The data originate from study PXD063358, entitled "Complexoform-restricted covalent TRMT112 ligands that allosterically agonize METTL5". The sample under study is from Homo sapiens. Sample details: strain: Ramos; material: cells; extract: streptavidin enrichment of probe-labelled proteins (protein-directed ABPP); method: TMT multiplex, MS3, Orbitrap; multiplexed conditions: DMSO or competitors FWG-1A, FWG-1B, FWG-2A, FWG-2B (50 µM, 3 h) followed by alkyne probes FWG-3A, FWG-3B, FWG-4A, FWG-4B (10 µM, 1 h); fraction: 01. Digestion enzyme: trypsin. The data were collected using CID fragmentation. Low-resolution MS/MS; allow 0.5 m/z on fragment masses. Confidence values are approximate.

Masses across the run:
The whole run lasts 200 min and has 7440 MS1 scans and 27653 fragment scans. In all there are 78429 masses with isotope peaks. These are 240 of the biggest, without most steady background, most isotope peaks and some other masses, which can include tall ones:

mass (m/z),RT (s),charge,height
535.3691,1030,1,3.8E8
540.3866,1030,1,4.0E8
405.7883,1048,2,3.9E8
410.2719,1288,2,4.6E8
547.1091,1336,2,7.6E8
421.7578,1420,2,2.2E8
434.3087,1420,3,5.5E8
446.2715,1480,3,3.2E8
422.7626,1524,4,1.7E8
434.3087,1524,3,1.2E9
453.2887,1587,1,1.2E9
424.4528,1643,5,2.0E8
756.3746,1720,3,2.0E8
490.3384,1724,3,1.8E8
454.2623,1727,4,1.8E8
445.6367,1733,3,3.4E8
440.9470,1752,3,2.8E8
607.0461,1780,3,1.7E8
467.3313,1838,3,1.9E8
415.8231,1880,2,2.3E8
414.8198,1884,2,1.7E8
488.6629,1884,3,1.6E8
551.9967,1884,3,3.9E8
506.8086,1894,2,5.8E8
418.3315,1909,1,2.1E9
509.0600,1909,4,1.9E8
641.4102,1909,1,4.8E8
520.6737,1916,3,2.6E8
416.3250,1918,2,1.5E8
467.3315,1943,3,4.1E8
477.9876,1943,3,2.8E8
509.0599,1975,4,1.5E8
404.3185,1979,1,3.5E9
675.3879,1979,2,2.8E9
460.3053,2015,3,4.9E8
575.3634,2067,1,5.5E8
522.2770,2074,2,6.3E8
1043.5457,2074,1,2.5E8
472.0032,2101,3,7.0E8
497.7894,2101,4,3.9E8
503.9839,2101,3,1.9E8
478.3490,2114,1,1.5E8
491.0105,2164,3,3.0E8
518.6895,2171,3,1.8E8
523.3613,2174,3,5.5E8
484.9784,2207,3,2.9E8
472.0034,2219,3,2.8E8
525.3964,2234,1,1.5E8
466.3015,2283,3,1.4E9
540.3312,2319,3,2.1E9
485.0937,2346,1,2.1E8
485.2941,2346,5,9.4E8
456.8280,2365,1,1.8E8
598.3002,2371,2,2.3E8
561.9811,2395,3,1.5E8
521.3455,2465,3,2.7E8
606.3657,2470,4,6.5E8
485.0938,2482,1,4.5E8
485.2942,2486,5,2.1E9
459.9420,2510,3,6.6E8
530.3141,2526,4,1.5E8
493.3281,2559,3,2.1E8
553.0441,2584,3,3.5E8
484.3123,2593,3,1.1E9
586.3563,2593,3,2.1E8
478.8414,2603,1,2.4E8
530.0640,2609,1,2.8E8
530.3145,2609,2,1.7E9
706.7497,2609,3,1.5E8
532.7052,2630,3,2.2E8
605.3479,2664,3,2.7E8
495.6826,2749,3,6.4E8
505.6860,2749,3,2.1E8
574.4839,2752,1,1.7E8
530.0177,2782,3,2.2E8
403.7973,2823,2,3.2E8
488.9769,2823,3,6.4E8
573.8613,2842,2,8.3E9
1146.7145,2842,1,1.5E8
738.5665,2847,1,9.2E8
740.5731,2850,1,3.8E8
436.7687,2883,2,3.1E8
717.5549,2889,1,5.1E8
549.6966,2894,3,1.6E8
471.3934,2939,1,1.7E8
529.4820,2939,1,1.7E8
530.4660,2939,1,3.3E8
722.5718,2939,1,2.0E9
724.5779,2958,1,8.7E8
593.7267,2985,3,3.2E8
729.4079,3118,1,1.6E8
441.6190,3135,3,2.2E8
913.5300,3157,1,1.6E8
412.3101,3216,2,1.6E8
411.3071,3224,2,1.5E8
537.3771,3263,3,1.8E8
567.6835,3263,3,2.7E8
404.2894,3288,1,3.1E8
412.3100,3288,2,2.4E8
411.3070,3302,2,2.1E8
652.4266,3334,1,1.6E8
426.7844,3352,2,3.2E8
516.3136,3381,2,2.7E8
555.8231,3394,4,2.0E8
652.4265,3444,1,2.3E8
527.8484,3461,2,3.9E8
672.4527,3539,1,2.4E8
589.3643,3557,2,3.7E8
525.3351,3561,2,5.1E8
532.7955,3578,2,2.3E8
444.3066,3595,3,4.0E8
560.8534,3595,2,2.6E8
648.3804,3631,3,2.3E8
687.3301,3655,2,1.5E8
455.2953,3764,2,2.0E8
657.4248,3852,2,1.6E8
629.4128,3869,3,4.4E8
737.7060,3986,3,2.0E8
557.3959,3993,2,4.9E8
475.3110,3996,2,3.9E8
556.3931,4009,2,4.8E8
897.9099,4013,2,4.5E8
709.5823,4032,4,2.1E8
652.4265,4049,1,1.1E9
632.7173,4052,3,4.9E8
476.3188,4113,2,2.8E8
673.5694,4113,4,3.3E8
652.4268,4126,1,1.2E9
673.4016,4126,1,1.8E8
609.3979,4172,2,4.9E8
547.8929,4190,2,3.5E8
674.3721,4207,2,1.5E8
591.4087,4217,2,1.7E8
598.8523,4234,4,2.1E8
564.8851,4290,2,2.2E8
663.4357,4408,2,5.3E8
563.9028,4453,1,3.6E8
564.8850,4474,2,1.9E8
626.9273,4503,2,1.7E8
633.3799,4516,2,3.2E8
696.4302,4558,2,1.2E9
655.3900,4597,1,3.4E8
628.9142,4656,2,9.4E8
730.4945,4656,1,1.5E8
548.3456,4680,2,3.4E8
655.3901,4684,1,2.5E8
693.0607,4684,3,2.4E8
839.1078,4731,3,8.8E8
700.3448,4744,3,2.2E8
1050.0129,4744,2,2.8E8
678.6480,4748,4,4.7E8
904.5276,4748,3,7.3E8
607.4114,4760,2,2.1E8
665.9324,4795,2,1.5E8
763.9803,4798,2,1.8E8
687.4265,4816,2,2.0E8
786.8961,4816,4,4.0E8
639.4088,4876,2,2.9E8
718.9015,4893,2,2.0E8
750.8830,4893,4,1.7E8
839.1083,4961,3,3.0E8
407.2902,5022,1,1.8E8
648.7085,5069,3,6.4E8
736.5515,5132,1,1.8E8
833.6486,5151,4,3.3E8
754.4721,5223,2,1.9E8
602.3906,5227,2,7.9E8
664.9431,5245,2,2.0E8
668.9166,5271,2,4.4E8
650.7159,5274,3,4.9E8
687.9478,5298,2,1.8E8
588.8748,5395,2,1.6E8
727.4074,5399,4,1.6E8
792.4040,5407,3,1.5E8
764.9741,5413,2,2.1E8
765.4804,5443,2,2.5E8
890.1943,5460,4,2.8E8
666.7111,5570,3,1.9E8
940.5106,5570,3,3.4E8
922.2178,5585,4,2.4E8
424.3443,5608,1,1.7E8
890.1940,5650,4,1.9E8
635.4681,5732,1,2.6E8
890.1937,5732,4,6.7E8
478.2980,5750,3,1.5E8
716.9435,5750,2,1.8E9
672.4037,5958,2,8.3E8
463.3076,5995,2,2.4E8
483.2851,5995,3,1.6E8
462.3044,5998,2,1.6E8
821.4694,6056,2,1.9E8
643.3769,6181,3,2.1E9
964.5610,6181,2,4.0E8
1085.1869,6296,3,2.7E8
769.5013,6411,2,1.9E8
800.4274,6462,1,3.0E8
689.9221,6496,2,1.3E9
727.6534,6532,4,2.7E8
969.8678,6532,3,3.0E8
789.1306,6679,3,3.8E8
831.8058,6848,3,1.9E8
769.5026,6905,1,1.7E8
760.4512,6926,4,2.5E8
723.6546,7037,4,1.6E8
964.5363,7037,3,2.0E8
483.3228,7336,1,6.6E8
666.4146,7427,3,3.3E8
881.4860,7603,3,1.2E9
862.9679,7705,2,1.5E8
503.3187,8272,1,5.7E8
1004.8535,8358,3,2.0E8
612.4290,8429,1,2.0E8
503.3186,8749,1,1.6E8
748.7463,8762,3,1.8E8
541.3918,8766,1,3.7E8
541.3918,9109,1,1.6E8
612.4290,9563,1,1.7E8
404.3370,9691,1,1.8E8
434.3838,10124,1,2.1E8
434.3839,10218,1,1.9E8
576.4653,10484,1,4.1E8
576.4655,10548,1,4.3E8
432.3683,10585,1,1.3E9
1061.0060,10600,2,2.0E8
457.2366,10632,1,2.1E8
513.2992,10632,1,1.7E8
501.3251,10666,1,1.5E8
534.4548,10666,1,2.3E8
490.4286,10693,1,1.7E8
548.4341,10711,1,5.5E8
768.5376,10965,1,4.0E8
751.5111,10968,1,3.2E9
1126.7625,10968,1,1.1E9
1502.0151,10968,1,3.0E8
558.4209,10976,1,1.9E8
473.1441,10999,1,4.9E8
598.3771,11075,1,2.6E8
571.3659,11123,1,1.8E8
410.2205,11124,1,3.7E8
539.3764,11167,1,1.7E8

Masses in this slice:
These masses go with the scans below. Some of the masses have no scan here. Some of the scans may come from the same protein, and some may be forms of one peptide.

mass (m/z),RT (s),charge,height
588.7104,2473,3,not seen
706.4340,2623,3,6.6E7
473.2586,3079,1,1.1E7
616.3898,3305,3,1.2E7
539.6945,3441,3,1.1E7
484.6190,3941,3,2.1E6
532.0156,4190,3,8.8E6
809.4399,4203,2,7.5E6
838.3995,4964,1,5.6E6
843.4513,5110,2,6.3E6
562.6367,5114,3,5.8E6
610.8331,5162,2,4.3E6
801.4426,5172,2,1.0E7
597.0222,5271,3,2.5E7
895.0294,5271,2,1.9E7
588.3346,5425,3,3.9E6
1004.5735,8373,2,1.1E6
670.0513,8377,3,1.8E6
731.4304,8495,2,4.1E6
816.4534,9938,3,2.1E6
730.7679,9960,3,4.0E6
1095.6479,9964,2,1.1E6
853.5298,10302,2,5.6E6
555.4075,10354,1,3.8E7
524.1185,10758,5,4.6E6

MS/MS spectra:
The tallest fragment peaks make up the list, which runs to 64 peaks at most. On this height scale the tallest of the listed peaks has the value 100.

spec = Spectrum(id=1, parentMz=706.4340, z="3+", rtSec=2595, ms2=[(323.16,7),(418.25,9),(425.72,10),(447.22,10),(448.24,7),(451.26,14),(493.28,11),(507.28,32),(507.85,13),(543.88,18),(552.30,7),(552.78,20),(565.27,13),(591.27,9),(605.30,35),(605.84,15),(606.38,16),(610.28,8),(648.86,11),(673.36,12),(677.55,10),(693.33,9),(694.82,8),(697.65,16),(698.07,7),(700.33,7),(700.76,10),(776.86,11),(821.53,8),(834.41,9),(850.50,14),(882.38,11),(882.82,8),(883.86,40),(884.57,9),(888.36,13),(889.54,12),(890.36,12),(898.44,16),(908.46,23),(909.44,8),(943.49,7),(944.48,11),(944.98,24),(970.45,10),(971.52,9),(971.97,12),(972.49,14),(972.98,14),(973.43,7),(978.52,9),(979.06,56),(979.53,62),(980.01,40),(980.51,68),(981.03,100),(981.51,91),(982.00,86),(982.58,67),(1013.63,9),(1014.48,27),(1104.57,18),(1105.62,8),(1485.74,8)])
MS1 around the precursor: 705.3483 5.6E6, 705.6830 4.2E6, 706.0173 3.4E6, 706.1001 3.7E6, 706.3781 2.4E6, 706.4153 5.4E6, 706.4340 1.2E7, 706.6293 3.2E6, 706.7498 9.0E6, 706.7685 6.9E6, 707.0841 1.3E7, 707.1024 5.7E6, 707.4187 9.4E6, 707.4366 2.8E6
Annotated peaks: 418.25: b1, 425.72: b2(2+), 451.26: y1, 507.28: b3(2+), 543.88: y7-H2O(2+), 552.78: y7(2+), 565.27: y2, 605.30: b5(2+), 648.86: b6(2+), 693.33: y3, 700.76: precursor-H2O(3+), 776.86: b8(2+), 821.53: y4, 834.41: b9(2+), 850.50: b2 or y9(2+), 908.46: y5, 909.44: y5 iso1, 1013.63: b3, 1104.57: y7, 1105.62: y7 iso1
Best candidate: [TMTpro]-LK[TMTpro]YPVSQQNK[TMTpro] [99%]
Source protein: Tyrosine-protein kinase BTK (BTK, Q06187)

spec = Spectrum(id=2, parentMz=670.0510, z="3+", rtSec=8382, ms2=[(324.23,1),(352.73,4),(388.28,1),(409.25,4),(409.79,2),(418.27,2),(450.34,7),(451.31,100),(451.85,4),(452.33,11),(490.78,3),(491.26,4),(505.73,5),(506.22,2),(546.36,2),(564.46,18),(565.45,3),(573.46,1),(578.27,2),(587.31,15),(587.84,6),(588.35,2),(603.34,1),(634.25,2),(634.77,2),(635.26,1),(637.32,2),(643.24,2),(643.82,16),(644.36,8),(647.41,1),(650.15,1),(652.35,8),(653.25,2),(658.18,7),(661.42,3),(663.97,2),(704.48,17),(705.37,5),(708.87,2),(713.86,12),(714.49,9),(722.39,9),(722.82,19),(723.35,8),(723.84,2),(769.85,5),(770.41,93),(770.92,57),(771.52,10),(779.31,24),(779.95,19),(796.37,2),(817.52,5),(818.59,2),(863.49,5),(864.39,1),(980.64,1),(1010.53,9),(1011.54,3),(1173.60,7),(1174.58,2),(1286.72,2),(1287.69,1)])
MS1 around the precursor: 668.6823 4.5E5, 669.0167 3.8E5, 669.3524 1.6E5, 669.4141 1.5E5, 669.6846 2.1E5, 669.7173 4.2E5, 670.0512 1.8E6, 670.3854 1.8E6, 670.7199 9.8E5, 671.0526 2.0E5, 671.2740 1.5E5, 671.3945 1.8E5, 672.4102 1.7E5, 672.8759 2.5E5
Annotated peaks: 451.31: y1, 490.78: y6-H2O(2+), 491.26: b1, 505.73: b6(2+), 564.46: y2, 565.45: y2 iso1, 587.31: b7(2+), 643.82: b8(2+), 704.48: y4-H2O, 705.37: y4-H2O iso1, 713.86: b10-H2O(2+), 722.39: y4 or a4, 722.82: b10(2+), 770.41: b11-H2O(2+), 779.31: b11(2+), 817.52: y5-H2O, 863.49: b5, 864.39: b5 iso1, 1010.53: b6, 1011.54: b6 iso1, 1173.60: b7, 1174.58: b7 iso1, 1286.72: b8, 1287.69: b8 iso1
Best candidate: [TMTpro]-WSDGLFYLGTIK[TMTpro] [99%]
Source protein: Metal-response element-binding transcription factor 2 (MTF2, Q9Y483)

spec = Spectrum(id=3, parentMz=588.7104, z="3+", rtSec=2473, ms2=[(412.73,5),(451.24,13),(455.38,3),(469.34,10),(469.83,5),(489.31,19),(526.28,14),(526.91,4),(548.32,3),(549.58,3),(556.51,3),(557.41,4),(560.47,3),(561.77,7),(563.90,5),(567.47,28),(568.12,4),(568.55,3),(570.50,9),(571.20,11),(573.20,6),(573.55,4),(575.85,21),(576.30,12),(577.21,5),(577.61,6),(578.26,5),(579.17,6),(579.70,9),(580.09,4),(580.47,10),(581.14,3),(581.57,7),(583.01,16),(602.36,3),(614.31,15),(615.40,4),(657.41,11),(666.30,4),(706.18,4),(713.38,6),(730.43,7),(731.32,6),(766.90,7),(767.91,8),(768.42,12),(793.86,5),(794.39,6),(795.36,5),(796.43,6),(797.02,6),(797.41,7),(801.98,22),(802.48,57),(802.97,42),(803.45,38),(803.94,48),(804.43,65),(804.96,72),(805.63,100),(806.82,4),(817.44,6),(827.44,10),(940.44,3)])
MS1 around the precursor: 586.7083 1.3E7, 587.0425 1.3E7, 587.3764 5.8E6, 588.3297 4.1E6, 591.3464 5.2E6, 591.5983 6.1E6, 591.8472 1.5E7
Annotated peaks: 451.24: y1, 469.34: b3(2+), 526.28: b4(2+), 575.85: b5(2+), 583.01: precursor-H2O(3+), 614.31: y2, 615.40: y2 iso1, 657.41: b6(2+), 713.38: y3, 827.44: y4, 940.44: y5
Best candidate: [TMTpro]-SK[TMTpro]INVYK[TMTpro] [90%]
Source protein: Nucleolar protein 16 (NOP16, Q9Y3C1)

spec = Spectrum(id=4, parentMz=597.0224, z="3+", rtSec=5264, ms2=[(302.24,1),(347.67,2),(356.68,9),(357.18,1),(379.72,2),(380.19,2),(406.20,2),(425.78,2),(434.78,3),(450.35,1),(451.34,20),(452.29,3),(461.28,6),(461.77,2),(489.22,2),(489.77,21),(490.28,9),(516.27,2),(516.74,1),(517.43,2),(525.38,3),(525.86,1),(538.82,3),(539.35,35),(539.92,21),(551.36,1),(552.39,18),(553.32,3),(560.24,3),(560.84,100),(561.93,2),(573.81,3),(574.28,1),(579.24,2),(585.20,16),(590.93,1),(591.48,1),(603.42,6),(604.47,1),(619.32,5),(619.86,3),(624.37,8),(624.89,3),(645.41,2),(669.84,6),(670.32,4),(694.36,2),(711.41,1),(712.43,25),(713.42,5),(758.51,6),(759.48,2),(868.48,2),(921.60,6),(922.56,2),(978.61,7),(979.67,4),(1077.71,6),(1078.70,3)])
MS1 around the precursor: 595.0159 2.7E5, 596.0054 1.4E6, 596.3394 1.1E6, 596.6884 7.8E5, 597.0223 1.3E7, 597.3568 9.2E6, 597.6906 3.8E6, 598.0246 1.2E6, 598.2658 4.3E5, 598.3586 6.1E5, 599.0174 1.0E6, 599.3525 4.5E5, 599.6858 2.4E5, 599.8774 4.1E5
Annotated peaks: 356.68: y3(2+), 434.78: y5(2+), 451.34: y1, 461.28: b5(2+), 489.77: b6(2+), 516.27: y6(2+), 539.35: b7(2+), 552.39: y2, 553.32: y2 iso1, 619.32: b8(2+), 669.84: b9(2+), 694.36: y3-H2O, 712.43: y3, 713.42: y3 iso1, 758.51: b4, 759.48: b4 iso1, 868.48: y5, 921.60: b5, 922.56: b5 iso1, 978.61: b6, 979.67: b6 iso1, 1077.71: b7, 1078.70: b7 iso1
Best candidate: [TMTpro]-LVQLYGVC[Carbamidomethyl]TK[TMTpro] [99%]
Source protein: Tyrosine-protein kinase BTK (BTK, Q06187)

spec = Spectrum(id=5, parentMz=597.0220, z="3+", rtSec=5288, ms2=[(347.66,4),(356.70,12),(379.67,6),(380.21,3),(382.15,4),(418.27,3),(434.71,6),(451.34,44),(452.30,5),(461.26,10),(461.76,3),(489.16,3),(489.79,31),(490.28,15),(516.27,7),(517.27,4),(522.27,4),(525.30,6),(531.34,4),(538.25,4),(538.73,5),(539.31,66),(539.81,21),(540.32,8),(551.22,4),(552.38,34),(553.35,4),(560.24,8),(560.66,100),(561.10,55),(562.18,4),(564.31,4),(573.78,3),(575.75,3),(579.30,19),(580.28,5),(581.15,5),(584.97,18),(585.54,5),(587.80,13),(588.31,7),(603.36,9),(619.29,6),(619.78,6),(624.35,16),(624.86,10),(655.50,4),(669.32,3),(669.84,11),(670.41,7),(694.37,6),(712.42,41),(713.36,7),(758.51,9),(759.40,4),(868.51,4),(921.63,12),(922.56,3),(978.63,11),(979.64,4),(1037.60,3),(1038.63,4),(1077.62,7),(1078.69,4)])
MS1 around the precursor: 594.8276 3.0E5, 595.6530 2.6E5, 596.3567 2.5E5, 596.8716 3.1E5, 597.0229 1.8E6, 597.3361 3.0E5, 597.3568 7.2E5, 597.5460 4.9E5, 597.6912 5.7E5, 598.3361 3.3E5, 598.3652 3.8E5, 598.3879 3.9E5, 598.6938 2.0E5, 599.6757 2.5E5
The same precursor as scan 4 and at about the same time. Shared peaks include that scan's b7(2+), b9(2+), y1, y2, y3, y3(2+), y5 and y6(2+).
Annotated peaks: 356.70: y3(2+), 418.27: b1, 451.34: y1, 461.26: b5(2+), 489.79: b6(2+), 516.27: y6(2+), 539.31: b7(2+), 552.38: y2, 553.35: y2 iso1, 669.84: b9(2+), 694.37: y3-H2O, 712.42: y3, 713.36: y3 iso1, 758.51: b4, 759.40: b4 iso1, 868.51: y5, 921.63: b5, 922.56: b5 iso1, 978.63: b6, 979.64: b6 iso1, 1077.62: b7, 1078.69: b7 iso1
Best candidate: [TMTpro]-LVQLYGVC[Carbamidomethyl]TK[TMTpro] [99%]
Source protein: Tyrosine-protein kinase BTK (BTK, Q06187)

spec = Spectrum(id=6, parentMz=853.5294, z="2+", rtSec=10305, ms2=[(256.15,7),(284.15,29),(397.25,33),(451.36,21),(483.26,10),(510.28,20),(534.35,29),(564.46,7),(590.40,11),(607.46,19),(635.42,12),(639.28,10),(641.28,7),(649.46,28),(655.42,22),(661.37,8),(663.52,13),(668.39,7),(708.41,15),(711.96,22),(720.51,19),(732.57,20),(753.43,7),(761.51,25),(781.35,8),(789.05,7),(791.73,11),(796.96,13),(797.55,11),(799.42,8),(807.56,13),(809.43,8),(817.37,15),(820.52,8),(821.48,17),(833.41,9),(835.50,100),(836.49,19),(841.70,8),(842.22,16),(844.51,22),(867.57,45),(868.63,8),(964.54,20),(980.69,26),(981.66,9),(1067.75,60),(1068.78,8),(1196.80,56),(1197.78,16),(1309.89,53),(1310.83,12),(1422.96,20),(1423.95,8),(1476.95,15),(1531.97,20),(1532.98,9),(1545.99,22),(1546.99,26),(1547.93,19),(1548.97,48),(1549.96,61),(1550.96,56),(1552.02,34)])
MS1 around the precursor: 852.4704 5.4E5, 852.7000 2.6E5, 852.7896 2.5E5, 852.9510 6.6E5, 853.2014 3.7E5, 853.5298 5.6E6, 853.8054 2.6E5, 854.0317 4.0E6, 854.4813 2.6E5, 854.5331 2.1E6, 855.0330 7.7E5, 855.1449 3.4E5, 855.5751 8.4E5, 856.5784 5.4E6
Annotated peaks: 256.15: a3, 284.15: b3, 397.25: b4, 510.28: b5, 534.35: y6(2+), 590.40: y2-NH3, 607.46: y2, 639.28: b6, 655.42: y8(2+), 708.41: b7-H2O, 711.96: y9(2+), 720.51: y3, 761.51: y10(2+), 796.96: y11(2+), 821.48: b8-H2O, 844.51: precursor-H2O(2+), 867.57: y4, 868.63: y4 iso1, 980.69: y5, 981.66: y5 iso1, 1067.75: y6, 1068.78: y6 iso1, 1196.80: y7, 1197.78: y7 iso1, 1309.89: y8, 1310.83: y8 iso1, 1422.96: y9, 1423.95: y9 iso1, 1531.97: b11, 1532.98: b11 iso1
Best candidate: [Acetyl]-AAVILESIFLK[TMTpro]R [99%]
Source protein: Tyrosine-protein kinase BTK (BTK, Q06187)

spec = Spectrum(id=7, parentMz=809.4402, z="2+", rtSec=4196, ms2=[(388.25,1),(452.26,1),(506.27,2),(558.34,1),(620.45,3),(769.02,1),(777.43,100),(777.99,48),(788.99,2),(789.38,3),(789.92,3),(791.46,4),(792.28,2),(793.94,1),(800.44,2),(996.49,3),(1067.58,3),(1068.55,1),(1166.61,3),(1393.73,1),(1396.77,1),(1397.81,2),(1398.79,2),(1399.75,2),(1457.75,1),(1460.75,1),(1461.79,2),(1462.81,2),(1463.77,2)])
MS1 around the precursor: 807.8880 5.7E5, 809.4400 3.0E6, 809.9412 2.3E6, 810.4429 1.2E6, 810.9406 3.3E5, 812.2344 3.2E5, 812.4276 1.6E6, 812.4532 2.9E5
Annotated peaks: 996.49: y9, 1067.58: y10, 1068.55: y10 iso1, 1166.61: y11
Best candidate: [TMTpro]-M[Oxidation]VAGANFYIVGR [90%]
Source protein: Bifunctional 3'-phosphoadenosine 5'-phosphosulfate synthase 1 (PAPSS1, O43252)

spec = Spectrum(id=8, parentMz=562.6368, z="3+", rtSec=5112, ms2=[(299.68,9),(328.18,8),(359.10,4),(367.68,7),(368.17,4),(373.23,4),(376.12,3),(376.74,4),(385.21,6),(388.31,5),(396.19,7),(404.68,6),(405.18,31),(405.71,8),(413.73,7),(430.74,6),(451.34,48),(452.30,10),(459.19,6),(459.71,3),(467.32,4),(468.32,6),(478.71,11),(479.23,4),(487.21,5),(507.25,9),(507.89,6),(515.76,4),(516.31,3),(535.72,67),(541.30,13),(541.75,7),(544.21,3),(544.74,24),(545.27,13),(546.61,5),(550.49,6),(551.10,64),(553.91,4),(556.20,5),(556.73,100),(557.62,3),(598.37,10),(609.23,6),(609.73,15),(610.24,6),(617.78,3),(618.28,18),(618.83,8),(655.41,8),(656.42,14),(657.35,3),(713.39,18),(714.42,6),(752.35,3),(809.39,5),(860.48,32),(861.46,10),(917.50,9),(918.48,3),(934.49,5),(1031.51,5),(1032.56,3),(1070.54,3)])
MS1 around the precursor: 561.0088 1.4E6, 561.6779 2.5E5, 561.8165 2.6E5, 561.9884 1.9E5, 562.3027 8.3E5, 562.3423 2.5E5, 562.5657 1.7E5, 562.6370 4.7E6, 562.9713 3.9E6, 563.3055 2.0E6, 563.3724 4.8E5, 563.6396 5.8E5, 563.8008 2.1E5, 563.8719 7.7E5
Annotated peaks: 299.68: y2(2+), 385.21: y4(2+), 413.73: y5(2+), 430.74: b5(2+), 451.34: y1, 507.25: b7-H2O(2+) or y7-NH3(2+), 515.76: y7(2+), 535.72: b8-H2O(2+), 544.74: b8(2+), 556.73: precursor-H2O(3+), 598.37: y2, 617.78: y9(2+), 655.41: y3, 656.42: b3, 657.35: b3 iso1, 713.39: b4, 714.42: b4 iso1, 860.48: b5, 861.46: b5 iso1, 917.50: b6, 918.48: b6 iso1, 1031.51: b7, 1032.56: b7 iso1, 1070.54: b8-H2O
Best candidate: [TMTpro]-FGFGFGNGM[Oxidation]K[TMTpro] [99%]
Source protein: A-kinase anchor protein 8-like (AKAP8L, Q9ULX6)

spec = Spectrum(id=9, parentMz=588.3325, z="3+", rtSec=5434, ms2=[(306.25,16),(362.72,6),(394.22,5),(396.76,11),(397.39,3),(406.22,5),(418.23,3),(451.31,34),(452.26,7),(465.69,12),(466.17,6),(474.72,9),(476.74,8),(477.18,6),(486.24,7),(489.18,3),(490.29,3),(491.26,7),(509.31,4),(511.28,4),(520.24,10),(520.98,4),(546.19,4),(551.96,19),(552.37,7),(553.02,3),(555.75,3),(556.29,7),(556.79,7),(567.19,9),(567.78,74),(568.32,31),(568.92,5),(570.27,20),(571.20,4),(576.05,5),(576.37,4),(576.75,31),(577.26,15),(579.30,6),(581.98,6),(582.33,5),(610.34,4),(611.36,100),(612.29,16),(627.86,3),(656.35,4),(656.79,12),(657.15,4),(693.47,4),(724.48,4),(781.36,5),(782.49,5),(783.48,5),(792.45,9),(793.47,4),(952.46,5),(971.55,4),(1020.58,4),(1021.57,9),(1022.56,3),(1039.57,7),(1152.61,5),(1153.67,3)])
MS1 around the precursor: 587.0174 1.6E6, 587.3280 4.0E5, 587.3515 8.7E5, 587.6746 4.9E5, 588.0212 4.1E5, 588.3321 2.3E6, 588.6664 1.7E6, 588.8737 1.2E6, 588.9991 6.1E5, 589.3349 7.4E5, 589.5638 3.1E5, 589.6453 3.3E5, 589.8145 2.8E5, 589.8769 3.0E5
Annotated peaks: 306.25: y2(2+), 396.76: b4(2+), 406.22: y4(2+), 418.23: b1, 451.31: y1, 452.26: y1 iso1, 476.74: b5(2+), 486.24: y5(2+), 520.24: b6(2+), 567.78: b7-H2O(2+), 576.75: b7(2+), 611.36: y2, 612.29: y2 iso1, 656.79: b8(2+), 693.47: b3, 724.48: y3, 792.45: b4, 952.46: b5, 971.55: y5, 1021.57: b6-H2O, 1039.57: b6, 1152.61: b7, 1153.67: b7 iso1
Best candidate: [TMTpro]-IQFVC[Carbamidomethyl]SLC[Carbamidomethyl]K[TMTpro] [99%]
Source protein: A-kinase anchor protein 8-like (AKAP8L, Q9ULX6)

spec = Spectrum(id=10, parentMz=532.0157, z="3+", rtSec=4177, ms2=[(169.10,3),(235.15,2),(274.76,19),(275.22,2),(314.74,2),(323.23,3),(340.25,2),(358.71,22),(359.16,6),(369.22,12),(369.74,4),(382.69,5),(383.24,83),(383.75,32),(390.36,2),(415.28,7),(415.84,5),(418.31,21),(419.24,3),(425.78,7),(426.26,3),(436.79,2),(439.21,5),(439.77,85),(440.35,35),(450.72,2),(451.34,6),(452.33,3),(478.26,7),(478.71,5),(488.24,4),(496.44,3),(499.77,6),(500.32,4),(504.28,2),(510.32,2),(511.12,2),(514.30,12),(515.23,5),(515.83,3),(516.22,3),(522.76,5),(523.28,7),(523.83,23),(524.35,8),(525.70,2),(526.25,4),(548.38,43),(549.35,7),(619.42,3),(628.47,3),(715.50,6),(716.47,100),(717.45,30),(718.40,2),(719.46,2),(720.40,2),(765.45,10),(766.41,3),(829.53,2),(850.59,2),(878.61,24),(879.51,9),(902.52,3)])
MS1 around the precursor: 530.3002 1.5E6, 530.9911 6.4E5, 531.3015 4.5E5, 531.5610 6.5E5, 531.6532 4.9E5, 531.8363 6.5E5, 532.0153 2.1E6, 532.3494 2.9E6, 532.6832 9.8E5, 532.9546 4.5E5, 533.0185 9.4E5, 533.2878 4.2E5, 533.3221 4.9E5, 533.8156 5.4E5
Annotated peaks: 274.76: y2(2+), 358.71: y4(2+), 383.24: b4(2+), 390.36: a1, 415.28: y5(2+), 418.31: b1, 419.24: b1 iso1, 439.77: b5(2+), 451.34: y1, 523.83: b7(2+), 548.38: y2, 549.35: y2 iso1, 619.42: y3, 628.47: b3, 716.47: y4, 717.45: y4 iso1, 765.45: b4, 766.41: b4 iso1, 829.53: y5, 878.61: b5, 879.51: b5 iso1
Best candidate: [TMTpro]-IIPHLPAPK[TMTpro] [99%]
Source protein: Putative neutrophil cytosol factor 1B (NCF1B, A6NI72) (or a close relative)

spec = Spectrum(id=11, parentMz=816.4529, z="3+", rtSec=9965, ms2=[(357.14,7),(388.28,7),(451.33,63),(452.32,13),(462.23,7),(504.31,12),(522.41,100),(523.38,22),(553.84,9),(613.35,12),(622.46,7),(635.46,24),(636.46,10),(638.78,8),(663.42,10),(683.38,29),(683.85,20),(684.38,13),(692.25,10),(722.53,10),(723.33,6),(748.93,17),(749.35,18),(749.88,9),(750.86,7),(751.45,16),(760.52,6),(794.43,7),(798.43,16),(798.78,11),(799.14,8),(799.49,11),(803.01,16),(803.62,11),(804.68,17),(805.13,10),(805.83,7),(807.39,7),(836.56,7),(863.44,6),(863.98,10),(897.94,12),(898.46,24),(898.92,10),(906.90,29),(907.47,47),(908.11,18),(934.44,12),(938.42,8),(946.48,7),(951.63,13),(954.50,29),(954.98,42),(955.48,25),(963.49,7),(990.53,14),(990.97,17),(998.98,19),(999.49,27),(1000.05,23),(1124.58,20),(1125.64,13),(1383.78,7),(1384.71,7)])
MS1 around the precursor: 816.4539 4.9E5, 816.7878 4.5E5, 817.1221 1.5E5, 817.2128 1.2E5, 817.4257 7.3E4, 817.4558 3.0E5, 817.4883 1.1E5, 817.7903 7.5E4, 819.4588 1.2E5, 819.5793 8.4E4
Annotated peaks: 451.33: y1, 452.32: y1 iso1, 504.31: y2-H2O, 522.41: y2, 523.38: y2 iso1, 613.35: b8(2+), 635.46: y3, 636.46: y3 iso1, 663.42: b3, 683.38: b10-H2O(2+), 692.25: b10(2+), 722.53: y4, 749.35: b11(2+), 836.56: y5, 863.44: b13(2+), 897.94: b14-H2O(2+), 906.90: b14(2+), 934.44: y6-NH3, 938.42: b5, 951.63: y6, 954.98: b15-H2O(2+), 963.49: b15(2+), 999.49: b16(2+), 1124.58: b7, 1125.64: b7 iso1, 1383.78: b10, 1384.71: b10 iso1
Best candidate: [TMTpro]-MNLFQSVTSALDNSLAK[TMTpro] [99%]
Source protein: 2-oxoisovalerate dehydrogenase subunit beta, mitochondrial (BCKDHB, P21953)

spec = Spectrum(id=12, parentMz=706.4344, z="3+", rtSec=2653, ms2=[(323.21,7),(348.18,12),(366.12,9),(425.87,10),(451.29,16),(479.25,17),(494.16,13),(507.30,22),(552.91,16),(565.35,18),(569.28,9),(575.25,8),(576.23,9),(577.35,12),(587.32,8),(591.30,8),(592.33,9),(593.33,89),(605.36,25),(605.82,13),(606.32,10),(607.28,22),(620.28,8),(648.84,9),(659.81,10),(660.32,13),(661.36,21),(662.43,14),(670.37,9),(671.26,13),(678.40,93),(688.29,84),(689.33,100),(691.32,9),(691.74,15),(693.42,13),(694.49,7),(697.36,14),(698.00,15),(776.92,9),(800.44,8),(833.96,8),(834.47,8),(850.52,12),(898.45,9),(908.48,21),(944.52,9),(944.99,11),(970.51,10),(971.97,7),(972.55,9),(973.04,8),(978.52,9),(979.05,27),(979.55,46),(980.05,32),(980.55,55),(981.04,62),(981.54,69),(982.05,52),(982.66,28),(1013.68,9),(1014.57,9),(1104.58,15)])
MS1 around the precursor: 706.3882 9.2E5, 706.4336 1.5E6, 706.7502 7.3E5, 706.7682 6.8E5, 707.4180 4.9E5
Same precursor as scan 1. Recurring here: scan 1's b8(2+), b9(2+), y1, y2, y3, y5, y7 and y7(2+).
Annotated peaks: 425.87: b2(2+), 451.29: y1, 507.30: b3(2+), 552.91: y7(2+), 565.35: y2, 605.36: b5(2+), 648.84: b6(2+), 693.42: y3, 694.49: y3 iso1, 776.92: b8(2+), 833.96: b9(2+), 850.52: b2 or y9(2+), 908.48: y5, 1013.68: b3, 1104.58: y7
Best candidate: [TMTpro]-LK[TMTpro]YPVSQQNK[TMTpro] [90%]
Source protein: Tyrosine-protein kinase BTK (BTK, Q06187)

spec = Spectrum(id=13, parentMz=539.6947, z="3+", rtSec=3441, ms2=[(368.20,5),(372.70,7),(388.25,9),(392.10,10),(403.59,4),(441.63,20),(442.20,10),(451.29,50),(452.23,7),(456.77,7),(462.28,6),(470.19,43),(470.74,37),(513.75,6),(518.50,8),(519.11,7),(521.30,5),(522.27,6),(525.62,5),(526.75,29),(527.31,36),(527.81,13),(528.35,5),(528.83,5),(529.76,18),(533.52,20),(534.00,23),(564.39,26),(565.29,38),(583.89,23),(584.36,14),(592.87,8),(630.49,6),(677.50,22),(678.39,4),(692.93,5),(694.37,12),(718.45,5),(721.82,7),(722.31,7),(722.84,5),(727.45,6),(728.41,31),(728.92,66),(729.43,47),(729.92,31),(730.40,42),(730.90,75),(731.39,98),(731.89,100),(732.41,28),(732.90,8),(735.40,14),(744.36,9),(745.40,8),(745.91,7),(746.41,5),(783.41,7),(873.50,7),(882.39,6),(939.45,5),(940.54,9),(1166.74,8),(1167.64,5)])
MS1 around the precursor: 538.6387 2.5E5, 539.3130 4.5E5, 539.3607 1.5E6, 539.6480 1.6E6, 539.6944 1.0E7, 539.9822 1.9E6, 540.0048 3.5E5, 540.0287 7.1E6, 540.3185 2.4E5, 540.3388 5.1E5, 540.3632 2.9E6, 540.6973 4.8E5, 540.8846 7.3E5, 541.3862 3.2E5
Annotated peaks: 372.70: b4(2+), 451.29: y1, 452.23: y1 iso1, 470.74: b6(2+), 518.50: b7-H2O(2+), 527.31: b7(2+), 529.76: y7(2+), 534.00: precursor-H2O(3+), 564.39: y2, 583.89: b8(2+), 677.50: y3, 678.39: y3 iso1, 727.45: b4-NH3, 744.36: b4, 873.50: y5, 940.54: b6, 1166.74: b8, 1167.64: b8 iso1
Best candidate: [TMTpro]-RVPSPVLIK[TMTpro] [99%]
Source protein: RRP12-like protein (RRP12, Q5JTH9)

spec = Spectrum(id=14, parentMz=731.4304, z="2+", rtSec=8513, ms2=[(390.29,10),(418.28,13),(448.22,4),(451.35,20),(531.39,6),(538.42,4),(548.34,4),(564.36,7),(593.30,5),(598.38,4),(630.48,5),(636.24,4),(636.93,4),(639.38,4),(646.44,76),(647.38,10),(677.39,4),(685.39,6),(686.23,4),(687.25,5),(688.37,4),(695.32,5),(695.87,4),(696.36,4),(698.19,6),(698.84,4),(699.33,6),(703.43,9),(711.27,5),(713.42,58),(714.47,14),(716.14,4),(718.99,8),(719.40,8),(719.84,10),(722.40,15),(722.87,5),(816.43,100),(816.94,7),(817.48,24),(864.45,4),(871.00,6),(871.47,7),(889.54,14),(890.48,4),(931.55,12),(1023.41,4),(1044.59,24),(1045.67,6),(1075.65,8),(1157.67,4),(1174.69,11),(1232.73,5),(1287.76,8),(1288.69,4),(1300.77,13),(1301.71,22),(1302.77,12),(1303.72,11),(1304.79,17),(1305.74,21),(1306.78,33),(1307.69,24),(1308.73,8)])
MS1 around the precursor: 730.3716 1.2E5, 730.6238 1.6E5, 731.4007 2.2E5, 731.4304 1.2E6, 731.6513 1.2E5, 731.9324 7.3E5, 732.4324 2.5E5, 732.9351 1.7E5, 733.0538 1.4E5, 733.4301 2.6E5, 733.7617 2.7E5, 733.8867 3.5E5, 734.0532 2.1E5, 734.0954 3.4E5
Annotated peaks: 390.29: a1, 418.28: b1, 531.39: b2, 646.44: b3, 647.38: b3 iso1, 685.39: b4-H2O, 703.43: b4, 722.40: precursor-H2O(2+), 816.43: y6, 871.47: b5-H2O, 889.54: b5, 890.48: b5 iso1, 931.55: y7, 1044.59: y8, 1045.67: y8 iso1, 1075.65: b6, 1174.69: b7, 1287.76: b8, 1288.69: b8 iso1
Best candidate: [TMTpro]-LLDGWWVIR [99%]
Source protein: Putative neutrophil cytosol factor 1B (NCF1B, A6NI72) (or a close relative)

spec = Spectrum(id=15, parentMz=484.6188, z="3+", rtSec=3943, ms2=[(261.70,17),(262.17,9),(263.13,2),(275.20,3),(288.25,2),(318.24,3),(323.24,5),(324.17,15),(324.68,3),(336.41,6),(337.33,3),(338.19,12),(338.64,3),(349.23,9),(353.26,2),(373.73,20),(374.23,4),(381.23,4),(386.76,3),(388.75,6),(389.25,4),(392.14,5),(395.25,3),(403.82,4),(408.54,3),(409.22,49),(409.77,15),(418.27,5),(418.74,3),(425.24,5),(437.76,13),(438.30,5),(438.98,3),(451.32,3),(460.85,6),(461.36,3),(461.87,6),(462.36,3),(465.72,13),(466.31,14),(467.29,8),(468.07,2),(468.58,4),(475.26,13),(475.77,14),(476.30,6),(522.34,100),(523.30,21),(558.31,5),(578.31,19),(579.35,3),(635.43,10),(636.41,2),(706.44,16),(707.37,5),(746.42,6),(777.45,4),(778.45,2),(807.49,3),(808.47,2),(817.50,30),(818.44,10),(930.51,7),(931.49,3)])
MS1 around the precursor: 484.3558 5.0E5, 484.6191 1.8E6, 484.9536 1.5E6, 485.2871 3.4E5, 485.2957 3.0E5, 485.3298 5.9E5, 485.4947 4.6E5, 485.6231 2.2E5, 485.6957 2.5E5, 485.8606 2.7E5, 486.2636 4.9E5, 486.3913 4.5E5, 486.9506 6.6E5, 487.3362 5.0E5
Annotated peaks: 261.70: y4(2+), 288.25: y2, 318.24: y5(2+), 338.19: b3(2+), 373.73: b4(2+), 389.25: y7(2+), 409.22: b5(2+), 425.24: y3, 437.76: y8(2+), 465.72: b6(2+), 522.34: y4, 523.30: y4 iso1, 578.31: b2, 579.35: b2 iso1, 635.43: y5, 636.41: y5 iso1, 706.44: y6, 707.37: y6 iso1, 746.42: b4, 777.45: y7, 778.45: y7 iso1, 817.50: b5, 818.44: b5 iso1, 930.51: b6, 931.49: b6 iso1
Best candidate: [TMTpro]-SWPAAIPHLR [99%]
Source protein: Metal-response element-binding transcription factor 2 (MTF2, Q9Y483)

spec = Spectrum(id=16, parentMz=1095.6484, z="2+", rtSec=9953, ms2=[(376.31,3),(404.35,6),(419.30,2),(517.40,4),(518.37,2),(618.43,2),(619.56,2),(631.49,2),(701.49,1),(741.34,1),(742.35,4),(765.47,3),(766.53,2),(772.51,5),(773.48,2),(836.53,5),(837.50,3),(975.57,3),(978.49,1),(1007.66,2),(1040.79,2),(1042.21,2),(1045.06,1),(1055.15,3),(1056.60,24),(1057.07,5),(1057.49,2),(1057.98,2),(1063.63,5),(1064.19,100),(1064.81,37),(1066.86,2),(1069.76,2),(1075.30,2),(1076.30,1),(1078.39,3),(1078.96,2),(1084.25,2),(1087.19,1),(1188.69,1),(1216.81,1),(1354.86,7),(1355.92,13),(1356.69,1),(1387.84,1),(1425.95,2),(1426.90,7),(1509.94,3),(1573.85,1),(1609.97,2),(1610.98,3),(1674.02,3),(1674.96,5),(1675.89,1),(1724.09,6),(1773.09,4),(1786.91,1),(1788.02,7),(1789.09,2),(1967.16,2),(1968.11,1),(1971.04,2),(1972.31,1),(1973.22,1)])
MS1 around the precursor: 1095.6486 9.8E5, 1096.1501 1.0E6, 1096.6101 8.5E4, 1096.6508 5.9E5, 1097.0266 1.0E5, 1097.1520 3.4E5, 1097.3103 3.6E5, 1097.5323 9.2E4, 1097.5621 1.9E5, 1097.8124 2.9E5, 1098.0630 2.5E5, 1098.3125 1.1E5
Annotated peaks: 376.31: a1, 404.35: b1, 419.30: y3, 517.40: b2, 518.37: y4, 618.43: b3, 631.49: y5, 742.35: y6-H2O, 765.47: b4, 766.53: b4 iso1, 836.53: b5, 1069.76: y9-H2O, 1216.81: b9, 1354.86: y12, 1674.02: y15
Best candidate: [TMTpro]-VLTM[Oxidation]APGLITLEIVPFR [90%]
Source protein: Bifunctional 3'-phosphoadenosine 5'-phosphosulfate synthase 1 (PAPSS1, O43252)

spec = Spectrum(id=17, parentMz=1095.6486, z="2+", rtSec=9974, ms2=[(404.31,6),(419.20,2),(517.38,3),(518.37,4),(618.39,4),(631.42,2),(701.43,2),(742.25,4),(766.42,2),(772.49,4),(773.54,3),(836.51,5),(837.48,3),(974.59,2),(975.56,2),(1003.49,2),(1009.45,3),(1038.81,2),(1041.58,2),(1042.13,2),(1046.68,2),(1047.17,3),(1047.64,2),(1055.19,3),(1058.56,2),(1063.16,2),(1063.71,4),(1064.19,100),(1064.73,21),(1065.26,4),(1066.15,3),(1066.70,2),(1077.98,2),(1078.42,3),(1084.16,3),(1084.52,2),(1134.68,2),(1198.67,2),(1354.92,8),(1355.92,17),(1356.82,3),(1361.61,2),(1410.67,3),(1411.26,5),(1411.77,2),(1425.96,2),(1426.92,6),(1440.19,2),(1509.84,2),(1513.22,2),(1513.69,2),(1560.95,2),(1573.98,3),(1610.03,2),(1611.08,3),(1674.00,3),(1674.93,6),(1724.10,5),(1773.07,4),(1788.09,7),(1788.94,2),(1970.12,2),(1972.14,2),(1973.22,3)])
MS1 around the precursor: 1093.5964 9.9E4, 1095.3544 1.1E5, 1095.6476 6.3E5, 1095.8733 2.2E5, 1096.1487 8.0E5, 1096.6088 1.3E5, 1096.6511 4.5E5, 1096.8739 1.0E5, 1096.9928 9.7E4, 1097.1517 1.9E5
Same precursor as scan 16 and at about the same time. Shared peaks include that scan's b2, b3, b5, y3, y4, y5, y12 and y15.
Annotated peaks: 404.31: b1, 419.20: y3, 517.38: b2, 518.37: y4, 618.39: b3, 631.42: y5, 836.51: b5, 974.59: y8, 1354.92: y12, 1674.00: y15
Best candidate: [TMTpro]-VLTM[Oxidation]APGLITLEIVPFR [90%]
Source protein: Bifunctional 3'-phosphoadenosine 5'-phosphosulfate synthase 1 (PAPSS1, O43252)

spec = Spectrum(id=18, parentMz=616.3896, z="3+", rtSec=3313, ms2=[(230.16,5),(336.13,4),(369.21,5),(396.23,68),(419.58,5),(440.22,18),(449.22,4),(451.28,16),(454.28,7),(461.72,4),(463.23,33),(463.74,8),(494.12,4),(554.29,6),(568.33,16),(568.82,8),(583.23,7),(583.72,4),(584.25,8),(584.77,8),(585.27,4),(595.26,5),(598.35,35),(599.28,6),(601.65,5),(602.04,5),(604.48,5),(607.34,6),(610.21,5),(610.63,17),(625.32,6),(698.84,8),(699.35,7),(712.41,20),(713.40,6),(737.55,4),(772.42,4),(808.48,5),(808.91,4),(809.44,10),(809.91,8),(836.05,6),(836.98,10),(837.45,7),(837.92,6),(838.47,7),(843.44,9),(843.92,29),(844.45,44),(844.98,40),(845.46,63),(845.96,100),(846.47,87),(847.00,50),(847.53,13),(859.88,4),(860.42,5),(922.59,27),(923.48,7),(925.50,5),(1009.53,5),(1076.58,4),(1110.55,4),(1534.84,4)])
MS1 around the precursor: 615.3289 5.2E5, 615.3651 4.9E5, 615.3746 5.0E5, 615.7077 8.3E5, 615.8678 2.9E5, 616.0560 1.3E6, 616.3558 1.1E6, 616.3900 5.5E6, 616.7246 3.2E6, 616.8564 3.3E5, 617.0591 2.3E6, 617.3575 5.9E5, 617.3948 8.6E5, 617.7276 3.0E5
Annotated peaks: 369.21: b1(2+), 451.28: y1, 461.72: y5(2+), 463.23: b3(2+), 568.33: b5(2+), 598.35: y2, 599.28: y2 iso1, 610.63: precursor-H2O(3+), 625.32: b6(2+), 698.84: b7(2+), 712.41: y3, 713.40: y3 iso1, 737.55: b1, 808.48: y4-NH3, 838.47: b2, 922.59: y5, 923.48: y5 iso1, 925.50: b3, 1009.53: y6, 1110.55: y7
Best candidate: [TMTpro]-K[TMTpro]TSPLNFK[TMTpro] [99%]
Source protein: Tyrosine-protein kinase BTK (BTK, Q06187)

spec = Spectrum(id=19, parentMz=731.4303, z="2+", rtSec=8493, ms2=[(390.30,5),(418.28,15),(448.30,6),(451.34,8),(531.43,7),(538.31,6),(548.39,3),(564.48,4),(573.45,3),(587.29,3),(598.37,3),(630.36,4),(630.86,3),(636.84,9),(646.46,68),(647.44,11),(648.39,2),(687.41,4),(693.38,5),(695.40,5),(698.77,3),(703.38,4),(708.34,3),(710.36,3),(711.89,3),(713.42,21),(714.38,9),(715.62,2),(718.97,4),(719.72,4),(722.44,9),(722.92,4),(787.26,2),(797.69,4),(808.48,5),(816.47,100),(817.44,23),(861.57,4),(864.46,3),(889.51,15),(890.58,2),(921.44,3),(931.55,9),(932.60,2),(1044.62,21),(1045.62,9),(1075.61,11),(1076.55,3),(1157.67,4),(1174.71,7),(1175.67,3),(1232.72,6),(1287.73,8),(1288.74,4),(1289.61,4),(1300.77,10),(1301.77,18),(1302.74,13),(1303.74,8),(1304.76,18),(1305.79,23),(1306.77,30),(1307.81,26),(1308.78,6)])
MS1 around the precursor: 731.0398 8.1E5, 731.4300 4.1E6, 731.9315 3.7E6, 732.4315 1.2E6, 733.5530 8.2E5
Same precursor as scan 14 and at about the same time. Recurring here: scan 14's b4, b5, b6, b7, b8, y6, y7 and y8.
Annotated peaks: 390.30: a1, 418.28: b1, 531.43: b2, 573.45: y4, 646.46: b3, 647.44: b3 iso1, 703.38: b4, 722.44: precursor-H2O(2+), 816.47: y6, 817.44: y6 iso1, 861.57: a5, 889.51: b5, 890.58: b5 iso1, 931.55: y7, 932.60: y7 iso1, 1044.62: y8, 1045.62: y8 iso1, 1075.61: b6, 1076.55: b6 iso1, 1174.71: b7, 1175.67: b7 iso1, 1287.73: b8, 1288.74: b8 iso1
Best candidate: [TMTpro]-LLDGWWVIR [99%]
Source protein: Putative neutrophil cytosol factor 1B (NCF1B, A6NI72) (or a close relative)

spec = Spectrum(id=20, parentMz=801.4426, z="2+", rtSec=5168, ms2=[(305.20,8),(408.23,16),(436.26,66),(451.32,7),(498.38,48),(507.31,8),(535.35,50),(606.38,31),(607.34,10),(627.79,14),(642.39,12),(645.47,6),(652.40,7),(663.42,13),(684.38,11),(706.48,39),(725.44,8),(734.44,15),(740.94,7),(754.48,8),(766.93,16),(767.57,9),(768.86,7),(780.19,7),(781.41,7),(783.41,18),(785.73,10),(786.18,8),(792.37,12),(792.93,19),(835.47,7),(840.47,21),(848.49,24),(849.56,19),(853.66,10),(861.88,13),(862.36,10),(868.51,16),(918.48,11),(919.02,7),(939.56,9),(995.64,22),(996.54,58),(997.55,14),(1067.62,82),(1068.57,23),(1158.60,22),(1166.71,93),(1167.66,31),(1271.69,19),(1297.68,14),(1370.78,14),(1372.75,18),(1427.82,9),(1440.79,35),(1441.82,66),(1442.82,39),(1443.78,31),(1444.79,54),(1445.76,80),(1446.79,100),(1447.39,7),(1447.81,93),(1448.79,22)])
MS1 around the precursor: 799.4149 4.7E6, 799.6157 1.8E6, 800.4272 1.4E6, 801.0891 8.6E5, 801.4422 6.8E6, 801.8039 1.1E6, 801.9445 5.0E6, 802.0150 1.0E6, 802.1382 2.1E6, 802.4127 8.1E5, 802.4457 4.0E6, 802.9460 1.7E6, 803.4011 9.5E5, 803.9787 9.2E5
Against scan 7, this peptide measures about 16.00 Da lighter. The peaks in common include scan 7's y9, y10 and y11.
Annotated peaks: 408.23: a1, 436.26: b1, 507.31: a2, 535.35: b2, 606.38: b3, 607.34: y5, 645.47: b4-H2O, 663.42: b4, 706.48: a5, 734.44: b5, 754.48: y6, 792.37: precursor-H2O(2+), 848.49: b6, 868.51: y7, 939.56: y8, 995.64: b7, 996.54: y9, 997.55: y9 iso1, 1067.62: y10, 1068.57: y10 iso1, 1158.60: b8, 1166.71: y11, 1167.66: y11 iso1, 1271.69: b9, 1370.78: b10, 1427.82: b11
Best candidate: [TMTpro]-MVAGANFYIVGR [99%]
Source protein: Bifunctional 3'-phosphoadenosine 5'-phosphosulfate synthase 1 (PAPSS1, O43252)

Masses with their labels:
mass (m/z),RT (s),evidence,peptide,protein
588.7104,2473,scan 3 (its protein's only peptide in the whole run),[TMTpro]-SK[TMTpro]INVYK[TMTpro],NOP16 (rests on one peptide)
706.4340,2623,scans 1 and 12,[TMTpro]-LK[TMTpro]YPVSQQNK[TMTpro],BTK
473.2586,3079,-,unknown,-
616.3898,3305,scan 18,[TMTpro]-K[TMTpro]TSPLNFK[TMTpro],BTK
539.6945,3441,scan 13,[TMTpro]-RVPSPVLIK[TMTpro],RRP12
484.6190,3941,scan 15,[TMTpro]-SWPAAIPHLR,MTF2
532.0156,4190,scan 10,[TMTpro]-IIPHLPAPK[TMTpro],NCF1B (or a close relative)
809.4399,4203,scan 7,[TMTpro]-M[Oxidation]VAGANFYIVGR,PAPSS1
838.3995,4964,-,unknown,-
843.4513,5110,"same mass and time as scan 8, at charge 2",[TMTpro]-FGFGFGNGM[Oxidation]K[TMTpro],AKAP8L
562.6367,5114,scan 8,[TMTpro]-FGFGFGNGM[Oxidation]K[TMTpro],AKAP8L
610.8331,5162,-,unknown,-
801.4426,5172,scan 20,[TMTpro]-MVAGANFYIVGR,PAPSS1
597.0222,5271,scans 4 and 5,[TMTpro]-LVQLYGVC[Carbamidomethyl]TK[TMTpro],BTK
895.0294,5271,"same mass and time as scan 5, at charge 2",[TMTpro]-LVQLYGVC[Carbamidomethyl]TK[TMTpro],BTK
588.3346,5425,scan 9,[TMTpro]-IQFVC[Carbamidomethyl]SLC[Carbamidomethyl]K[TMTpro],AKAP8L
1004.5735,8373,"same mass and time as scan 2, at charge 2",[TMTpro]-WSDGLFYLGTIK[TMTpro],MTF2
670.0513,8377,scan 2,[TMTpro]-WSDGLFYLGTIK[TMTpro],MTF2
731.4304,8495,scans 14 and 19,[TMTpro]-LLDGWWVIR,NCF1B (or a close relative)
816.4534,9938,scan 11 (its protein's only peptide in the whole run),[TMTpro]-MNLFQSVTSALDNSLAK[TMTpro],BCKDHB (rests on one peptide)
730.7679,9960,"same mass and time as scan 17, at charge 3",[TMTpro]-VLTM[Oxidation]APGLITLEIVPFR,PAPSS1
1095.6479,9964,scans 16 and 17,[TMTpro]-VLTM[Oxidation]APGLITLEIVPFR,PAPSS1
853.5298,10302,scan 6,[Acetyl]-AAVILESIFLK[TMTpro]R,BTK
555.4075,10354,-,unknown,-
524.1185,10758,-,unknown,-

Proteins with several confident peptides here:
- Scans 1, 4, 5, 6, 12 and 18: 4 peptides of Tyrosine-protein kinase BTK (BTK, Q06187). These scans cover residues 2-13, 19-26, 373-382 and 457-466 of its 659 residues.
- Scans 2 and 15: 2 peptides of Metal-response element-binding transcription factor 2 (MTF2, Q9Y483). These scans cover residues 56-67 and 488-497 of its 593 residues.
- Scans 7, 16, 17 and 20: 2 peptides of Bifunctional 3'-phosphoadenosine 5'-phosphosulfate synthase 1 (PAPSS1, O43252). These scans cover residues 511-522 and 545-561 of its 624 residues.
- Scans 8 and 9: 2 peptides of A-kinase anchor protein 8-like (AKAP8L, Q9ULX6). These scans cover residues 248-257 and 387-395 of its 646 residues.
- Scans 10, 14 and 19: 2 peptides of Putative neutrophil cytosol factor 1B (NCF1B, A6NI72). These scans cover residues 72-80 and 260-268 of its 391 residues. Each could also come from a close relative.